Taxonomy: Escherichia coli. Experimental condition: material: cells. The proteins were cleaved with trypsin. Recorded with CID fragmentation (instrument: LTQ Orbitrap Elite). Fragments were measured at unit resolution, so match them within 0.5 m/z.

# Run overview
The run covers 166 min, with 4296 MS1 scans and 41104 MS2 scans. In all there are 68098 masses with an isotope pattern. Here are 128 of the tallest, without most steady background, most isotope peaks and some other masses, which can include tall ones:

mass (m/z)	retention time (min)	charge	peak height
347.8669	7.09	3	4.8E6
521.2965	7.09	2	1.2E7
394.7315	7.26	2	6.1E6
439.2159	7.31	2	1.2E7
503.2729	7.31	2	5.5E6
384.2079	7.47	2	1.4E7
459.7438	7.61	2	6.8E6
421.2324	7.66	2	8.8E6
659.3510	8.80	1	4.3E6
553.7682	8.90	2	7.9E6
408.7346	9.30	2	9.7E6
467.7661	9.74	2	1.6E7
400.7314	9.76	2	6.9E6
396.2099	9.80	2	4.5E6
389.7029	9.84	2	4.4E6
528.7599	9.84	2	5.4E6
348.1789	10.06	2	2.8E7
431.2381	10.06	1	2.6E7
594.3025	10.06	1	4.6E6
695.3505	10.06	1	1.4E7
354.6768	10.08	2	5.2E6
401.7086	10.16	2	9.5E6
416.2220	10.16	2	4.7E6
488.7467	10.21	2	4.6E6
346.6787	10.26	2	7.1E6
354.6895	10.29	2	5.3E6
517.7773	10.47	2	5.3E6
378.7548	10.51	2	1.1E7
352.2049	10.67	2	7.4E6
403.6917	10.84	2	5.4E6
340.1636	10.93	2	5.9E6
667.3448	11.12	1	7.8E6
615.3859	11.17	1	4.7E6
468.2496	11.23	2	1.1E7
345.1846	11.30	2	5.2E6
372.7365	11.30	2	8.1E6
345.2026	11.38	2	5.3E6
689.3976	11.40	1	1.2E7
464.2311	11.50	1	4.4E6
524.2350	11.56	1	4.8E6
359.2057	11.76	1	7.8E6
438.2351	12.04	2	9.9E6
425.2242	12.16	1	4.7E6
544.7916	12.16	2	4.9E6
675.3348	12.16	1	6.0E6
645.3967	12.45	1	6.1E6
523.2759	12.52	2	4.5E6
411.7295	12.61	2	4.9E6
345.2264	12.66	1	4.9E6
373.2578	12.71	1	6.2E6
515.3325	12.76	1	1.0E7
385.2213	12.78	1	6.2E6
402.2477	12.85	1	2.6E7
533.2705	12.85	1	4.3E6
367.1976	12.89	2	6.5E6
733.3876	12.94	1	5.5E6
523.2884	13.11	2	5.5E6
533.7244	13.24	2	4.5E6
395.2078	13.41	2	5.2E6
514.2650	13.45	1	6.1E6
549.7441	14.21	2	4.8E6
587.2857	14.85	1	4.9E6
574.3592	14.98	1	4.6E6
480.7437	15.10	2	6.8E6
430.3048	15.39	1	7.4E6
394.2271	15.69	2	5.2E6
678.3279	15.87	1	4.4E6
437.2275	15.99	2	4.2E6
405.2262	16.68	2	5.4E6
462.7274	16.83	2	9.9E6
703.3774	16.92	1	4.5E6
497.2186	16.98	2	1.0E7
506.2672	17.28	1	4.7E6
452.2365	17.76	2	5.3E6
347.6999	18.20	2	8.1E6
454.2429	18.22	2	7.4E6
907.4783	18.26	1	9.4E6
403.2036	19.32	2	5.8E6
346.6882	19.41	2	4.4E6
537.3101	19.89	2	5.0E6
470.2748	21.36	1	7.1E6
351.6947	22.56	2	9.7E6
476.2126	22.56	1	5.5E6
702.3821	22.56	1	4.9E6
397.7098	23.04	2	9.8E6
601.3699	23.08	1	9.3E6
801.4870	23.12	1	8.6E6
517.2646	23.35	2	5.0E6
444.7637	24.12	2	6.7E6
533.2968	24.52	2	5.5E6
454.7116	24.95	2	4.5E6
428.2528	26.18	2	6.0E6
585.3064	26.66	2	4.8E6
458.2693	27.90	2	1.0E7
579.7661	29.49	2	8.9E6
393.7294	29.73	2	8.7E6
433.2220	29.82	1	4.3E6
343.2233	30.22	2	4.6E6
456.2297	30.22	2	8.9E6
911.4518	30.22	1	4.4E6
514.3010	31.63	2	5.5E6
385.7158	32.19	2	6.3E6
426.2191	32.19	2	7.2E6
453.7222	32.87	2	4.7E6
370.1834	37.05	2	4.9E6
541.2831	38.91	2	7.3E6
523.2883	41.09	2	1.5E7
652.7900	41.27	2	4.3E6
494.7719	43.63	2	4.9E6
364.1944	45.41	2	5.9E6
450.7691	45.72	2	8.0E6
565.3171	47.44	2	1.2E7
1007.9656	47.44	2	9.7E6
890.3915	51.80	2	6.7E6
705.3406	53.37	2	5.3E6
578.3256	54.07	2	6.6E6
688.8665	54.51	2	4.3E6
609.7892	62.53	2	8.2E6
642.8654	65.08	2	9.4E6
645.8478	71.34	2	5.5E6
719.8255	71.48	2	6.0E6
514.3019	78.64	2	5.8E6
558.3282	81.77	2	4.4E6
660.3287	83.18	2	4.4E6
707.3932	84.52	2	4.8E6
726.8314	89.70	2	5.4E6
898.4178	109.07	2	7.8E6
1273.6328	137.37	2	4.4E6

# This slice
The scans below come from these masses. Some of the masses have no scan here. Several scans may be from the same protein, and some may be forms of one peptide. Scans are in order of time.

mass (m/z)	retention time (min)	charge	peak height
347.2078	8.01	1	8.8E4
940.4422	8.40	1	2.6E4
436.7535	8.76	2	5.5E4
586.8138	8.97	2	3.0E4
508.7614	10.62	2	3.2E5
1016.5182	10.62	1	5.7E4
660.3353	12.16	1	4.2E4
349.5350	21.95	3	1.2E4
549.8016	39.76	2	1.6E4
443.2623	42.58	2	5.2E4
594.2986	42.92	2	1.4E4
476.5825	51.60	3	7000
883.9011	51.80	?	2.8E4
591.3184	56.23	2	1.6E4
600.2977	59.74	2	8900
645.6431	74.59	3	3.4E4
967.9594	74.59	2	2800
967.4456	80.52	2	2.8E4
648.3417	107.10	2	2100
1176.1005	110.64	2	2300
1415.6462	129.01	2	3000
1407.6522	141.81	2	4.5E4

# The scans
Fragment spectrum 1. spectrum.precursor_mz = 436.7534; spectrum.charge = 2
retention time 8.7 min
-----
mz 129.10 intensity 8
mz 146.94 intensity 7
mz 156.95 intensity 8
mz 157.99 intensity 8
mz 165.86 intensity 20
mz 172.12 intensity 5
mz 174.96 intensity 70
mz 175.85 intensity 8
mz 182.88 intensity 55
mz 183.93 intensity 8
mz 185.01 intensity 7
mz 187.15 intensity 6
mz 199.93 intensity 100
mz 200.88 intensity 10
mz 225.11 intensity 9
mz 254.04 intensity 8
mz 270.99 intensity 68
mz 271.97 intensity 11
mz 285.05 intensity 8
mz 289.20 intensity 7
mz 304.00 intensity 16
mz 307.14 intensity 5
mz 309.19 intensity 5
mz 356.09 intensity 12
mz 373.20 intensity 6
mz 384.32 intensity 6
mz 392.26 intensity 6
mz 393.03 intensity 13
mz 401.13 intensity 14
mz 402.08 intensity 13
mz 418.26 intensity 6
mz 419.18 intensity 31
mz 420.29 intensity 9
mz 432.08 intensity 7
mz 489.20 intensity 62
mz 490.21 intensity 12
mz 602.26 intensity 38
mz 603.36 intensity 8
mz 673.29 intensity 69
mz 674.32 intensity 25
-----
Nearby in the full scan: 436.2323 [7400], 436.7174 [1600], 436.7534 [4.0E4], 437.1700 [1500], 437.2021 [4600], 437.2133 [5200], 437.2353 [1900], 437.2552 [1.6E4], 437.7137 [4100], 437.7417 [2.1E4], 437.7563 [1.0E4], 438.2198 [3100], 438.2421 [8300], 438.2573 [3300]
Assigned peaks: {"y1+ +R": 174.96, "y2+ +E": 304.00, "y3+ +K": 432.08, "y4+ +G": 489.20, "y5+ +L": 602.26, "y6+ +A": 673.29, "y7++ +Q": 401.13, "b2+ +AQ": 199.93, "b3+ +A": 270.99, "b6++ +LGK": 285.05, "y1-H2O+": 156.95, "y1-NH3+": 157.99, "b2-NH3+": 182.88, "b3-NH3+": 254.04, "a2+": 172.12, "a4+": 356.09, "y4+ iso1": 490.21, "y5+ iso1": 603.36, "y6+ iso1": 674.32}
Ranking:
  AQALGKER: 99%
Protein: Peptide chain release factor 2 (prfB, P66024)

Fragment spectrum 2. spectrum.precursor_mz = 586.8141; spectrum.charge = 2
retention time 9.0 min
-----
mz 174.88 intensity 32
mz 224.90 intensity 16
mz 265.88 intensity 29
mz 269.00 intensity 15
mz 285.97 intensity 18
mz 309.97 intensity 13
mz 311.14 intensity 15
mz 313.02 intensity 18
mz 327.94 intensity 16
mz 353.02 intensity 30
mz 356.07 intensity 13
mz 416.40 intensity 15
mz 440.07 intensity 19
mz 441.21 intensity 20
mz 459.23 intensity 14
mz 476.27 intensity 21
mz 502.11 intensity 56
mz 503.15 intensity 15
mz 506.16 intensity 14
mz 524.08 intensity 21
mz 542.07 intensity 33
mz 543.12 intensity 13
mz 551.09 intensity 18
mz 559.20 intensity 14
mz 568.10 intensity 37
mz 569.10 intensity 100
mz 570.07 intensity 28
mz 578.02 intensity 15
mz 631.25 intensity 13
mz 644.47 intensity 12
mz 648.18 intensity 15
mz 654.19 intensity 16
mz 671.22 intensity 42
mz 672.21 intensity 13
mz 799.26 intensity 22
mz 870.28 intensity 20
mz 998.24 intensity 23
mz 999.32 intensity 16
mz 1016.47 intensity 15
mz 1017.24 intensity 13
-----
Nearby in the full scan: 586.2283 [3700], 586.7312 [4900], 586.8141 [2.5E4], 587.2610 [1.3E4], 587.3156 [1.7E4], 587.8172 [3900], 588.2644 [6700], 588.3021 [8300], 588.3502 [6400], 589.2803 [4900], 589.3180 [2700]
Assigned peaks: {"y1+ +R": 174.88, "y4+ +QAQ": 502.11, "y5+ +E": 631.25, "y9+": 1016.47, "b3+ +RGV": 313.02, "b5+ +TQ": 542.07, "b6+ +E": 671.22, "b7+ +Q": 799.26, "b8+ +A": 870.28, "y2-NH3+": 285.97, "y3-H2O+": 356.07, "b5-H2O+": 524.08, "b6-NH3+": 654.19, "y4+ iso1": 503.15, "b5+ iso1": 543.12, "b6+ iso1": 672.21}
Ranking:
  RGVTQEQAQR: 99%
Protein: NADP-dependent malic enzyme (maeB, P76558)

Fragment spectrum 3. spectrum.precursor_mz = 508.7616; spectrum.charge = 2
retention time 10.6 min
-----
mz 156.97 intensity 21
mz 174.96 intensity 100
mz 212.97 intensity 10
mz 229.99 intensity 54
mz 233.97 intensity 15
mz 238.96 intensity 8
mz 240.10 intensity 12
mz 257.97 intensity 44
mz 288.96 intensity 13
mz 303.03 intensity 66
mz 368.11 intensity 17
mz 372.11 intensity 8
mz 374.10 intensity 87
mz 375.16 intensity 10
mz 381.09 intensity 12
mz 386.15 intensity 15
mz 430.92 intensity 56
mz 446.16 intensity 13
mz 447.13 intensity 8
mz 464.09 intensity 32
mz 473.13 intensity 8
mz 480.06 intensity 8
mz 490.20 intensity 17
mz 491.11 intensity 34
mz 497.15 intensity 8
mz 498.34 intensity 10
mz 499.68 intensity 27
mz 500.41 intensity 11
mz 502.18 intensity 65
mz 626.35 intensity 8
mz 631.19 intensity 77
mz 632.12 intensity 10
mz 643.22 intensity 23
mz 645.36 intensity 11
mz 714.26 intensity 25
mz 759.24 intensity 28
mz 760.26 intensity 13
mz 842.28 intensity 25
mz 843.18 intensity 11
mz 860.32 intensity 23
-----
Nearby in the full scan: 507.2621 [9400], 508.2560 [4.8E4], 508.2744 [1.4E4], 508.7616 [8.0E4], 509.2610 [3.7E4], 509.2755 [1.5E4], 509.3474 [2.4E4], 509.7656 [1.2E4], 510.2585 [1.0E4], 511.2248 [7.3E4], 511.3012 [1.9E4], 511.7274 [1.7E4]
Relative to scan 2, the neutral mass is about 156.11 Da lighter. Recurring here: that scan's y1+, y4+ and y5+. Shifted by that mass: scan 2's b3+ to 156.97 (b2+ here), b5+ to 386.15 (b4+ here), b7+ to 643.22 (b6+ here), b8+ to 714.26 (b7+ here), y9+ to 860.32 (y7+ here).
Assigned peaks: {"y1+ +R": 174.96, "y2+ +Q": 303.03, "y3+ +A": 374.10, "y4+ +Q": 502.18, "y5+ +E": 631.19, "y6+ +Q": 759.24, "y7+ +T": 860.32, "y7++": 430.92, "y8++ +V": 480.06, "b2+ +GV": 156.97, "b3+ +T": 257.97, "b4+ +Q": 386.15, "b6+ +EQ": 643.22, "b7+ +A": 714.26, "b8+ +Q": 842.28, "b3-H2O+": 240.10, "b4-H2O+": 368.11, "b5-H2O+": 497.15, "a3+": 229.99, "parent-H2O++": 499.68, "y3+ iso1": 375.16, "y5+ iso1": 632.12, "y6+ iso1": 760.26, "b8+ iso1": 843.18}
Ranking:
  GVTQEQAQR: 99%
Protein: NADP-dependent malic enzyme (maeB, P76558)

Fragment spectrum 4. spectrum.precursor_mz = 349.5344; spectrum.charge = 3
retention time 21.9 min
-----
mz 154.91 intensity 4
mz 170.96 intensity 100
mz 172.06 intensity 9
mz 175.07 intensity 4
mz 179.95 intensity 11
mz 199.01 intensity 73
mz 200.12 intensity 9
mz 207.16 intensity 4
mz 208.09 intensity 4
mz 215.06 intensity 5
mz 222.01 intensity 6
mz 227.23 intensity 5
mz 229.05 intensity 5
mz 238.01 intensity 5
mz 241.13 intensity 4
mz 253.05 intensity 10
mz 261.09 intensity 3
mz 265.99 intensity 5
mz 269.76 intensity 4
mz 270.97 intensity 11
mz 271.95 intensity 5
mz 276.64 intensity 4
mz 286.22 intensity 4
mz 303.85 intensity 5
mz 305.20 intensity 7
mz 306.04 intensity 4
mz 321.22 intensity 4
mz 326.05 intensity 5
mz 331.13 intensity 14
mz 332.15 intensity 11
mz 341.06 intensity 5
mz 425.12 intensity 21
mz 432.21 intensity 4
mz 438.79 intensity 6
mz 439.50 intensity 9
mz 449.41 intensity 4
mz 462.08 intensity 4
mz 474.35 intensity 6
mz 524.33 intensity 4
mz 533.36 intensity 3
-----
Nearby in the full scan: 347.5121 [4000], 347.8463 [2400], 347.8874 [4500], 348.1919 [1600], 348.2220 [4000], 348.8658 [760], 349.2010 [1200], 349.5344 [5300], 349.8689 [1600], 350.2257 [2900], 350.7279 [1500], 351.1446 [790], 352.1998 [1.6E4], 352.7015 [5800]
Assigned peaks: {"y4++": 253.05, "y7++ +TLE": 425.12, "b2+ +VV": 199.01, "a2+": 170.96}
Ranking:
  VVTLEDSRK: 80%
  anything else: 20%
Protein: Uncharacterized protein YggN (yggN, P0ADT1), if the peptide is right

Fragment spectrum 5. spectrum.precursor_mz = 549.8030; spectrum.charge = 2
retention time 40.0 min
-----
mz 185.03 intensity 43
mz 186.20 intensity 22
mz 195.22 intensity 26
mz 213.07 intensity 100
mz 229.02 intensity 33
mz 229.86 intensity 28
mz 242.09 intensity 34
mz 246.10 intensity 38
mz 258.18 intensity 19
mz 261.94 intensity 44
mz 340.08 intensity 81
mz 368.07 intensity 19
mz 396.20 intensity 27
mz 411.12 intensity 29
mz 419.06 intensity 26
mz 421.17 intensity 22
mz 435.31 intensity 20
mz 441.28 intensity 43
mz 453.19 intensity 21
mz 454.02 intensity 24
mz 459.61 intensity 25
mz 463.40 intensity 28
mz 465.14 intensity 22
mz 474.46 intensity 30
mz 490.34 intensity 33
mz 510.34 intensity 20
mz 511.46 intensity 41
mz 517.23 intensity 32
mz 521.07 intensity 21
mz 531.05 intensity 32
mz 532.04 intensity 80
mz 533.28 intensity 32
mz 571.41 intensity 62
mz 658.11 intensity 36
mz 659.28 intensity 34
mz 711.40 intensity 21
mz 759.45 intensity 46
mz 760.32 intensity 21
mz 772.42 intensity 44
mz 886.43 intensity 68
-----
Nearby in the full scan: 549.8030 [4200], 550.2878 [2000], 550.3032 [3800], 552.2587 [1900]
Assigned peaks: {"y2+ +AR": 246.10, "y4+ +DI": 474.46, "y5+ +P": 571.41, "y6+ +S": 658.11, "y7+ +N": 772.42, "y8+ +N": 886.43, "b2+ +VL": 213.07, "b4+ +NN": 441.28, "b2-H2O+": 195.22, "b5-H2O+": 510.34, "a2+": 185.03}
Ranking:
  VLNNSPDIAR: 99%
Protein: tRNA-dihydrouridine(16) synthase (dusC, P33371)

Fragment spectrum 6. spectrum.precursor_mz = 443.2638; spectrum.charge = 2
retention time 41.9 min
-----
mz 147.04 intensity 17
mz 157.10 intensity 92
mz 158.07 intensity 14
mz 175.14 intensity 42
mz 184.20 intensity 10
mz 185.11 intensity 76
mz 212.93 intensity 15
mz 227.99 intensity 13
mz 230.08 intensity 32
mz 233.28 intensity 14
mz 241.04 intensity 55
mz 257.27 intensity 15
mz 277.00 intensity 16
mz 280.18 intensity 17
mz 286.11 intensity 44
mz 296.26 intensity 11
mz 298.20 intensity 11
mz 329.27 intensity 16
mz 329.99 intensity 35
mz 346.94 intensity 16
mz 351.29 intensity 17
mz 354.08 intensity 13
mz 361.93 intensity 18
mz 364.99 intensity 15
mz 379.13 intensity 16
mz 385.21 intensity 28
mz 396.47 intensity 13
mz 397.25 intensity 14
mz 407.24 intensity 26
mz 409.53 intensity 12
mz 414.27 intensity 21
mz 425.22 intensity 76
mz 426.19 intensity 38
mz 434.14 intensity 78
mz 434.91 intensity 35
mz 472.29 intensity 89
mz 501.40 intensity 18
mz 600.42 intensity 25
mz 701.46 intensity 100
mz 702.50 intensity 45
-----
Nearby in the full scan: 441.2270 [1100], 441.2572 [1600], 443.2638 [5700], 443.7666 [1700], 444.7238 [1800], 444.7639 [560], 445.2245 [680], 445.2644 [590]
Assigned peaks: {"y1+ +R": 175.14, "y3+ +PL": 385.21, "y4+ +S": 472.29, "y5+ +Q": 600.42, "y6+ +T": 701.46, "y6++": 351.29, "b2+ +AL": 185.11, "b3+ +T": 286.11, "b4+ +Q": 414.27, "b5+ +S": 501.40, "b4-NH3+": 397.25, "a2+ or y1-H2O+": 157.10, "parent-H2O++": 434.14, "y6+ iso1": 702.50}
Ranking:
  ALTQSPLR: 99%
Protein: Lipopolysaccharide glucosyltransferase WaaG (waaG, P25740)

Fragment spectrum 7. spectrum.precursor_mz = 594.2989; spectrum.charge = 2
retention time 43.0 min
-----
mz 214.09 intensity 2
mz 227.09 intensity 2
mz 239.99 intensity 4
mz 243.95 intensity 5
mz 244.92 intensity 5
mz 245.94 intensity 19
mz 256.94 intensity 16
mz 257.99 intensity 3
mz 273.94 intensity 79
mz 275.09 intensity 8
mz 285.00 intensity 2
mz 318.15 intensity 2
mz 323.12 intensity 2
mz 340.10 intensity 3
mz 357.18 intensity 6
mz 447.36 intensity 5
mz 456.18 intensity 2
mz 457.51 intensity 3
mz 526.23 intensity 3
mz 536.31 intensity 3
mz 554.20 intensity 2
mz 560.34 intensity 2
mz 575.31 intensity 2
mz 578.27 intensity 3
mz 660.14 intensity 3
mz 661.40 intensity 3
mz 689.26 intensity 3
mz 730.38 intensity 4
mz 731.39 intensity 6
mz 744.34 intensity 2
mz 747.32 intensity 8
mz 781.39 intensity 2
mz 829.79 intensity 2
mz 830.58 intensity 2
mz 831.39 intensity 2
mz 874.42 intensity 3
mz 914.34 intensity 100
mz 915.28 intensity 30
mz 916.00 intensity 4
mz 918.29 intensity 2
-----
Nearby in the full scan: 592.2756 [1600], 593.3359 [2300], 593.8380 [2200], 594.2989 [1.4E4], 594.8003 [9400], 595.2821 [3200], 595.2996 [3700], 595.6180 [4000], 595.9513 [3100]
Assigned peaks: {"y5+": 575.31, "y8+ +PEL": 914.34, "b2+ +IC[Carbamidomethyl]": 273.94, "y2-H2O+": 243.95, "b2-NH3+": 256.94, "a2+": 245.94, "y8+ iso1": 915.28}
Ranking:
  IC[Carbamidomethyl]PELQNASR: 85%
  anything else: 15%
Protein: tRNA-dihydrouridine(16) synthase (dusC, P33371)

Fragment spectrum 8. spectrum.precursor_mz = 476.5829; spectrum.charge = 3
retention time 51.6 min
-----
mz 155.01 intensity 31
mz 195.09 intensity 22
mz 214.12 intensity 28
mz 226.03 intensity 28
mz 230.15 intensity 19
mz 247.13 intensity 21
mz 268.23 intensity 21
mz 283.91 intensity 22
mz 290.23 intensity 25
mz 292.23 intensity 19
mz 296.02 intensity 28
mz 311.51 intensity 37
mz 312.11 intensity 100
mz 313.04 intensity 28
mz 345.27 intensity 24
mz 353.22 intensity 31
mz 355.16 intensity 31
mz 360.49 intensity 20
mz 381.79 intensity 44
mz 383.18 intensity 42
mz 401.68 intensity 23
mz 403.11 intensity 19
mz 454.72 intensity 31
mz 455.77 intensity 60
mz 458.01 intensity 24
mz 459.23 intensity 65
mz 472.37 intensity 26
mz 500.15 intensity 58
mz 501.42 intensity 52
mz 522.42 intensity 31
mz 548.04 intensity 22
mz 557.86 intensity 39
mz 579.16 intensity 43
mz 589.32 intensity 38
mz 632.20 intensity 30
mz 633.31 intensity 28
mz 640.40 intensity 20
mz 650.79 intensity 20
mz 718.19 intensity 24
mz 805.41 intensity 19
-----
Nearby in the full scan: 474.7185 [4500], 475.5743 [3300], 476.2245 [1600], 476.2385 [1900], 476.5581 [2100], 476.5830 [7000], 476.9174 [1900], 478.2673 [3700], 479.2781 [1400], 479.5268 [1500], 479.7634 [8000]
Assigned peaks: {"y6++": 355.16, "b5++": 268.23, "b6++ +S": 312.11, "b7++ +P": 360.49, "b11++": 579.16, "b2-H2O+": 195.09}
Ranking:
  DPANHSPLIVLDH: 90%
Protein: Hemin import ATP-binding protein HmuV (hmuV, Q8X5N2)

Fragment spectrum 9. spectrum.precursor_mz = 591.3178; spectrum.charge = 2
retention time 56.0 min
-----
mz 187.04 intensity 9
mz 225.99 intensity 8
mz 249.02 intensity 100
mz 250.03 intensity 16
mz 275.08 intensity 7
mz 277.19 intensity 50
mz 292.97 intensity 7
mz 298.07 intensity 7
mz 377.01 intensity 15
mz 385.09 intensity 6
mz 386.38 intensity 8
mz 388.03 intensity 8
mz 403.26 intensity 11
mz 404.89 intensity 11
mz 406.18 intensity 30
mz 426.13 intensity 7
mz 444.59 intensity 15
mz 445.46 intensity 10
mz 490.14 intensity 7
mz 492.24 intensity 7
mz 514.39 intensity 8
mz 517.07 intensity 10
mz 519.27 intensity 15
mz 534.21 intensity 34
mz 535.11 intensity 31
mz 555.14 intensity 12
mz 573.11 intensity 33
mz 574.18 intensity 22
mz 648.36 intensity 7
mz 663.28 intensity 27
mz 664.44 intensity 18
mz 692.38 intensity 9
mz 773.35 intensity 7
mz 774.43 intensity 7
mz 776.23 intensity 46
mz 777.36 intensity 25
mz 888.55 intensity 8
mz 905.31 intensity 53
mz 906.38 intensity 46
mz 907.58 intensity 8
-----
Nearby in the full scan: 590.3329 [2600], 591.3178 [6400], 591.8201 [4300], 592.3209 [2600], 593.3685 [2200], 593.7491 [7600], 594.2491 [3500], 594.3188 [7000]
Assigned peaks: {"y2+ +KK": 275.08, "y3+ +Q": 403.26, "y4+ +M": 534.21, "y5+ +E": 663.28, "y6+ +L": 776.23, "y7+ +E": 905.31, "b2+ +LY": 277.19, "b3+ +E": 406.18, "b4+ +L": 519.27, "b5+ +E": 648.36, "y3-H2O+": 385.09, "y7-NH3+": 888.55, "a2+": 249.02, "y6+ iso1": 777.36}
Ranking:
  LYELEMQKK: 99%
Protein: Peptide chain release factor 2 (prfB, P66024)

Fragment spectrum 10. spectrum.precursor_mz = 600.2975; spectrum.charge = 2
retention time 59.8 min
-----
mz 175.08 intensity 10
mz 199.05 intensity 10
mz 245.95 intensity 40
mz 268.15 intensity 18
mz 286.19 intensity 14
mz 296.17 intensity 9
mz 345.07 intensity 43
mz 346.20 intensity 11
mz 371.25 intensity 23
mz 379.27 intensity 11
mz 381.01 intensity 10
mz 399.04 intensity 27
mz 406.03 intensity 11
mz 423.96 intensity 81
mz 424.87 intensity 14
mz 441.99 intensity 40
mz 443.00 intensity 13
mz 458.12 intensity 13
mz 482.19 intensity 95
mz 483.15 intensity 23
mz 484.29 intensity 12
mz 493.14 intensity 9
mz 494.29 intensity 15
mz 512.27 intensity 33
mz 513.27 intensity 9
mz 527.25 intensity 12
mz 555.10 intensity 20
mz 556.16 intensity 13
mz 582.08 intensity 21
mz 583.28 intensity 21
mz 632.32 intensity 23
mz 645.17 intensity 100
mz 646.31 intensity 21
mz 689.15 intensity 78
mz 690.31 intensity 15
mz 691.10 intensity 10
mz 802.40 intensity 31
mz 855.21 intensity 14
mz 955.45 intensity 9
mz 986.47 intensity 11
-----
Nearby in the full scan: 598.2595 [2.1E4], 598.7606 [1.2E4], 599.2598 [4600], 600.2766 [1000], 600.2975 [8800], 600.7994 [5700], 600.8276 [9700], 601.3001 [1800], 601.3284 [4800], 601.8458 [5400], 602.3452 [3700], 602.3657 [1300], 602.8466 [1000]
Assigned peaks: {"y1+ +R": 175.08, "y2+ +A": 245.95, "y3+ +V": 345.07, "y4+ +H": 482.19, "y5+ +Y": 645.17, "b5+": 441.99, "b6+ +L": 555.10, "b8+ +YH": 855.21, "b5-H2O+": 423.96, "b5-H2O+ iso1": 424.87, "b5+ iso1": 443.00, "y4+ iso1": 483.15, "y5+ iso1": 646.31}
Ranking:
  [Gln->pyro-Glu]-QGDTGLYHVAR: 99%
Protein: tRNA-dihydrouridine(16) synthase (dusC, P33371)

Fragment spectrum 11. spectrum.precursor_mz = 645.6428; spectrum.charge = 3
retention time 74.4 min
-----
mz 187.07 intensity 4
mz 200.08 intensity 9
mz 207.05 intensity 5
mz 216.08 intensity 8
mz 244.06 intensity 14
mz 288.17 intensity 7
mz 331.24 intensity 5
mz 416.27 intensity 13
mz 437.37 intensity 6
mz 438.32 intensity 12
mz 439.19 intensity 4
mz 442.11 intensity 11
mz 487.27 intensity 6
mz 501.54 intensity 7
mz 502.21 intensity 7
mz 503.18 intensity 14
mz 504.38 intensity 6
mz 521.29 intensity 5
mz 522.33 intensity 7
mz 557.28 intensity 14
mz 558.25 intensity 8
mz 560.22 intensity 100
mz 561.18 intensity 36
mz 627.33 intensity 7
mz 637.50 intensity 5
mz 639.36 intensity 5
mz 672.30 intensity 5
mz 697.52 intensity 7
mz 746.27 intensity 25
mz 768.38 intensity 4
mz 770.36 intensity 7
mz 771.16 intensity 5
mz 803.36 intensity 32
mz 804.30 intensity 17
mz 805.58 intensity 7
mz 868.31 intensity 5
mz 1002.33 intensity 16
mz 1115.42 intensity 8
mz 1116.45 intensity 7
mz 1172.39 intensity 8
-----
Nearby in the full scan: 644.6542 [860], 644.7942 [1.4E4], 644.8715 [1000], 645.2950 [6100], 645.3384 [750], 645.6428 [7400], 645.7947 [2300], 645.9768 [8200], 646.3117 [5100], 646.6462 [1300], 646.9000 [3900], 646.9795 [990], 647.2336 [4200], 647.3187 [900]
Assigned peaks: {"y2+ +IR": 288.17, "y3+ +Q": 416.27, "y4+ +S": 503.18, "y5+ +G": 560.22, "y6+ +W": 746.27, "y7+ +G": 803.36, "y15++": 868.31, "b2+ +QA": 200.08, "b3+ +M": 331.24, "b4-H2O+": 442.11, "b9-NH3+": 1002.33, "b10-NH3+": 1115.42, "b11-NH3+": 1172.39, "y4+ iso1": 504.38, "y5+ iso1": 561.18, "y7+ iso1": 804.30, "b10-NH3+ iso1": 1116.45}
Ranking:
  QAMEDNKSDIGWGSQIR: 99%
Protein: Peptide chain release factor 2 (prfB, P66024)

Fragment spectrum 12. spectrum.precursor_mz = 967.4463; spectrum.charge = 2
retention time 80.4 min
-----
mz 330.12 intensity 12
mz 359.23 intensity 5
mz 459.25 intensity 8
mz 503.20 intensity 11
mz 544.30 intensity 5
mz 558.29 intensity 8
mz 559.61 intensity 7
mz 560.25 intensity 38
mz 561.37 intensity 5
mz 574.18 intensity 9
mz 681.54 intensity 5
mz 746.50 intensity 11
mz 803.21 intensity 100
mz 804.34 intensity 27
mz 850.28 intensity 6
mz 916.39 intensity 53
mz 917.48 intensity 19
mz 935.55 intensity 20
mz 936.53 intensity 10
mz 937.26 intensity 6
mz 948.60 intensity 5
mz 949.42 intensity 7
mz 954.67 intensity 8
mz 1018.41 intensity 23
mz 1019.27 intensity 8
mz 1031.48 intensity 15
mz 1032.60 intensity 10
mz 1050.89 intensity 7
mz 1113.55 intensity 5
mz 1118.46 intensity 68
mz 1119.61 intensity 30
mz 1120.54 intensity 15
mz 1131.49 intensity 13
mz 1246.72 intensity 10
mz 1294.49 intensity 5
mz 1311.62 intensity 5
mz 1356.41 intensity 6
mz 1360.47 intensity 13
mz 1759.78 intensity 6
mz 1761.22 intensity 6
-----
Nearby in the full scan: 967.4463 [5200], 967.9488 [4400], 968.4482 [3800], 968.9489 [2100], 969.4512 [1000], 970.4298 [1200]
Against scan 11, the neutral mass is about 1.03 Da lighter. Shared peaks include that scan's y4+, y5+ and y6+.
Assigned peaks: {"y4+": 503.20, "y5+ +G": 560.25, "y6+ +W": 746.50, "y8+ +IG": 916.39, "y9+ +D": 1031.48, "y10+ +S": 1118.46, "y11+ +K": 1246.72, "y12+ +N": 1360.47, "b3+ +[Gln->pyro-Glu]-QAM[Oxidation]": 330.12, "b4+ +E": 459.25, "b5+ +D": 574.18, "b9+": 1018.41, "b10+ +I": 1131.49, "b16+": 1759.78, "b10-H2O+": 1113.55, "b12-H2O+": 1356.41, "y7+ or y14++": 803.21, "y5+ iso1": 561.37, "y8+ iso1": 917.48, "b9+ iso1": 1019.27, "y9+ iso1": 1032.60, "y10+ iso1": 1119.61}
Ranking:
  [Gln->pyro-Glu]-QAM[Oxidation]EDNKSDIGWGSQIR: 99%
Protein: Peptide chain release factor 2 (prfB, P66024)

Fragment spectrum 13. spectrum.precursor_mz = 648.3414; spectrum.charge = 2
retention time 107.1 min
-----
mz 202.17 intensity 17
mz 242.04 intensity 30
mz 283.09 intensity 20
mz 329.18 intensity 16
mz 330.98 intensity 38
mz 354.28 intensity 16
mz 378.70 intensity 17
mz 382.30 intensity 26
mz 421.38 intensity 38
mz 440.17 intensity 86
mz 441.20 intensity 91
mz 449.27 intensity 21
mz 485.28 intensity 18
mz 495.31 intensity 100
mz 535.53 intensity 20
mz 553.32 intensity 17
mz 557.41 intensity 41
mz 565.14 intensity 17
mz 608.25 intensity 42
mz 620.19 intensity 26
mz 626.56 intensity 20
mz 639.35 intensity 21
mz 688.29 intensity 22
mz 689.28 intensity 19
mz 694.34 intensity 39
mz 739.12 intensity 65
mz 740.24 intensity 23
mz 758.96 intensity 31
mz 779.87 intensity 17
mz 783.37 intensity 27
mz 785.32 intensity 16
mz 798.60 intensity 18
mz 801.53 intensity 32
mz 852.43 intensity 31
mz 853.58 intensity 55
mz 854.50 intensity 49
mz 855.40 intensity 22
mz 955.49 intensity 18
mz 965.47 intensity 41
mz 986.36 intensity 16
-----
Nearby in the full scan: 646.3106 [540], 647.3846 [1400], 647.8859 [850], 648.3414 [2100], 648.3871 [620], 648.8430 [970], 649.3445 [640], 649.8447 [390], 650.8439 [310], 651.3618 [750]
Assigned peaks: {"y4+": 495.31, "y5+ +L": 608.25, "y6+ +M": 739.12, "y7+ +L": 852.43, "y8+ +L": 965.47, "b2+ +NS": 202.17, "b3+ +E": 330.98, "b5+ +LL": 557.41, "b6+ +M": 688.29, "b7+ +L": 801.53, "b9+ +GQ": 986.36, "b7-H2O+": 783.37, "parent-H2O++": 639.35, "y6+ iso1": 740.24}
Ranking:
  NSELLMLGQYK: 99%
Protein: Cell shape-determining protein MreC (mreC, P16926)

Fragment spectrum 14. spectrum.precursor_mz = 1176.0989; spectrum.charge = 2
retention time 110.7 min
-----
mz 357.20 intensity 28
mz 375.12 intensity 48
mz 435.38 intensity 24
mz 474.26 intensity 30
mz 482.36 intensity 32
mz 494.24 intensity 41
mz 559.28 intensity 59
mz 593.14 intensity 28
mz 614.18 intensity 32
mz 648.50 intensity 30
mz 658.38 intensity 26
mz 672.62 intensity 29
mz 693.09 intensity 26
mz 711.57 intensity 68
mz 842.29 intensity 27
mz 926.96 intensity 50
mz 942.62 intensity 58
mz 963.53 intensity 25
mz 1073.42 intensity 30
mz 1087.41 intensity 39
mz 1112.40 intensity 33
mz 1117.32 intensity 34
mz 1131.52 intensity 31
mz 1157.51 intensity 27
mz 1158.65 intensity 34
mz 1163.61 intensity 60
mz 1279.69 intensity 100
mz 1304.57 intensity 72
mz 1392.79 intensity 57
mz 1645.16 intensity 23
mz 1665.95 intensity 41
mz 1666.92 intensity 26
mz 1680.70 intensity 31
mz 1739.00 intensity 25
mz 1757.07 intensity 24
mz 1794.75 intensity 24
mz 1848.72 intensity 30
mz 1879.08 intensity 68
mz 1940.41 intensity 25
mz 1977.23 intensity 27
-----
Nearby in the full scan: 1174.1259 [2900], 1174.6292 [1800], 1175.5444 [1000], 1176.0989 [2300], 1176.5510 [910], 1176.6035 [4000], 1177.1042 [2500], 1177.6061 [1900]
Assigned peaks: {"y3+ +IDK": 375.12, "y4+ +V": 474.26, "y10+": 1163.61, "y12+ +ND": 1392.79, "b5+": 559.28, "b6+ +I": 672.62, "b10+": 1073.42, "b18+": 1977.23, "y3-H2O+": 357.20, "b8-H2O+": 842.29, "b9-NH3+": 942.62}
Ranking:
  MVTQVISTVNDPYSDQVVIDK: 90%
Protein: Cell shape-determining protein MreC (mreC, P16926)

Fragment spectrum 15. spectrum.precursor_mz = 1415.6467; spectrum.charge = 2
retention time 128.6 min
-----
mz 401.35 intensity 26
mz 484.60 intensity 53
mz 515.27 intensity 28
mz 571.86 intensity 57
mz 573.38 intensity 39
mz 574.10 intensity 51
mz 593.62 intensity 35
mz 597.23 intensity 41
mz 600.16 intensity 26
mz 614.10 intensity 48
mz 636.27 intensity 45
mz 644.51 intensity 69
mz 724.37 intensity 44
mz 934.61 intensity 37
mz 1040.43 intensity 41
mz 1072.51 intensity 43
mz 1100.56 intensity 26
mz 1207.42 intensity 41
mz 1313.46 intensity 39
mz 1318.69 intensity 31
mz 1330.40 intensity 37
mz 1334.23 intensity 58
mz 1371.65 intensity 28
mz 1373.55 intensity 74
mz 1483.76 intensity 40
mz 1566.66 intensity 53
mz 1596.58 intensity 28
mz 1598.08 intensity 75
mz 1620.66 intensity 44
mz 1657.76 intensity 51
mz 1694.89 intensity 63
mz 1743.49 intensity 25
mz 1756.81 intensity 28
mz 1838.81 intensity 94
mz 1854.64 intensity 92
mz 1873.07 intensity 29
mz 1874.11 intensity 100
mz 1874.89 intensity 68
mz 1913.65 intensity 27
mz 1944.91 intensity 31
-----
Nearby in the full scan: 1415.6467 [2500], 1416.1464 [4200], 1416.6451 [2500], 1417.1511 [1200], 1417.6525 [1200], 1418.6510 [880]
Assigned peaks: {"y5+": 573.38, "y6+ +A": 644.51, "y14+": 1566.66, "y15+ +Q": 1694.89, "y16+ +C[Carbamidomethyl]": 1854.64, "b5+": 515.27, "b6+ +V": 614.10, "b14+": 1596.58, "b16+ +YL": 1873.07, "b6-NH3+": 597.23}
Ranking:
  AENISVAQYC[Carbamidomethyl]QM[Oxidation]ANYLAENAPLQES: 90%
Protein: Ribosomal RNA small subunit methyltransferase A (rsmA, P06992)

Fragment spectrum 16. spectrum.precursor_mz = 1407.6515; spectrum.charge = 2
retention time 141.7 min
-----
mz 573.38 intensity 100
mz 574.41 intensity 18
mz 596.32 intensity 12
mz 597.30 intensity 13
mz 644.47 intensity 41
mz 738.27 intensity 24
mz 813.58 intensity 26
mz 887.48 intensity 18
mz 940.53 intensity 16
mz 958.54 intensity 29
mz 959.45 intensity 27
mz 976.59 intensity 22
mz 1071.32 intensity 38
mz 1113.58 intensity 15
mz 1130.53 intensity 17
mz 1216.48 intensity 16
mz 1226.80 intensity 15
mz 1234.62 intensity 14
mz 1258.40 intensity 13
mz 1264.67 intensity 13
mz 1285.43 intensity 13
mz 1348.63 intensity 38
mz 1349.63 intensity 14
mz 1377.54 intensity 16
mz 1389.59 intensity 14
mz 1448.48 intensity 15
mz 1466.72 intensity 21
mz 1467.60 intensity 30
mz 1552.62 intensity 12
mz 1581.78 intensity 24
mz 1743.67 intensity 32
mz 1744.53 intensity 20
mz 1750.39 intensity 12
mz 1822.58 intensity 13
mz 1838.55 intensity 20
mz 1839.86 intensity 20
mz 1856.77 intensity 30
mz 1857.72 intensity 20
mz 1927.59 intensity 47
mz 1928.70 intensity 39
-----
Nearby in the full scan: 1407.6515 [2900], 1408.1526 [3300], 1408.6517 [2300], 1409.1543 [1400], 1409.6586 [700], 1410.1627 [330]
Relative to scan 15, this peptide measures about 15.99 Da lighter. The peaks in common include that scan's y5+ and y6+. Moved by the same mass: scan 15's b16+ to 1856.77.
Assigned peaks: {"y5+": 573.38, "y6+ +A": 644.47, "y8+ +EN": 887.48, "y10+ +LA": 1071.32, "y11+ +Y": 1234.62, "y12+ +N": 1348.63, "b8+": 813.58, "b9+ +Y": 976.59, "b11+ +C[Carbamidomethyl]Q": 1264.67, "b13+ +MA": 1466.72, "b15+ +NY": 1743.67, "b16+ +L": 1856.77, "y9-H2O+": 940.53, "b6-H2O+": 596.32, "b6-NH3+": 597.30, "b12-H2O+": 1377.54, "b16-NH3+": 1839.86, "y9+ or b9-H2O+": 958.54, "y5+ iso1": 574.41, "y12+ iso1": 1349.63, "b15+ iso1": 1744.53, "b16+ iso1": 1857.72}
Ranking:
  AENISVAQYC[Carbamidomethyl]QMANYLAENAPLQES: 90%
Protein: Ribosomal RNA small subunit methyltransferase A (rsmA, P06992)

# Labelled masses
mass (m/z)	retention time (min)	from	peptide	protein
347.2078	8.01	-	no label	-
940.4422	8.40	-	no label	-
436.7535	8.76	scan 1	AQALGKER	prfB
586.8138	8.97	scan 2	RGVTQEQAQR	maeB
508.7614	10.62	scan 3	GVTQEQAQR	maeB
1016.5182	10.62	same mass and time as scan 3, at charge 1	GVTQEQAQR	maeB
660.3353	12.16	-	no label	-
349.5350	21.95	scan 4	VVTLEDSRK (uncertain)	yggN, if the peptide is right
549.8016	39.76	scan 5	VLNNSPDIAR	dusC
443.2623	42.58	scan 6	ALTQSPLR	waaG
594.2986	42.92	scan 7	IC[Carbamidomethyl]PELQNASR	dusC
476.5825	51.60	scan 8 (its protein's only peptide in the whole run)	DPANHSPLIVLDH	hmuV (rests on one peptide)
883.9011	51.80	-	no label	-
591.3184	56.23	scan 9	LYELEMQKK	prfB
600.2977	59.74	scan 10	[Gln->pyro-Glu]-QGDTGLYHVAR	dusC
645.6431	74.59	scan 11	QAMEDNKSDIGWGSQIR	prfB
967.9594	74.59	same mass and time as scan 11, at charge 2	QAMEDNKSDIGWGSQIR	prfB
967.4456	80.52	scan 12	[Gln->pyro-Glu]-QAM[Oxidation]EDNKSDIGWGSQIR	prfB
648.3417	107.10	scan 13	NSELLMLGQYK	mreC
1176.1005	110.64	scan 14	MVTQVISTVNDPYSDQVVIDK	mreC
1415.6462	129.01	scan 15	AENISVAQYC[Carbamidomethyl]QM[Oxidation]ANYLAENAPLQES	rsmA
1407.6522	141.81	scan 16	AENISVAQYC[Carbamidomethyl]QMANYLAENAPLQES	rsmA

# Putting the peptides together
- Scans 1, 9, 11 and 12: 3 peptides of Peptide chain release factor 2 (prfB, P66024). These scans cover residues 53-60, 295-303 and 308-324 of its 365 residues.
- Scans 2 and 3: 2 peptides of NADP-dependent malic enzyme (maeB, P76558). These scans cover residues 521-530 of its 759 residues.
- Scans 5, 7 and 10: 3 peptides of tRNA-dihydrouridine(16) synthase (dusC, P33371). These scans cover residues 49-58, 262-272 and 296-305 of its 315 residues.
- Scans 13 and 14: 2 peptides of Cell shape-determining protein MreC (mreC, P16926). These scans cover residues 88-98 and 119-139 of its 367 residues.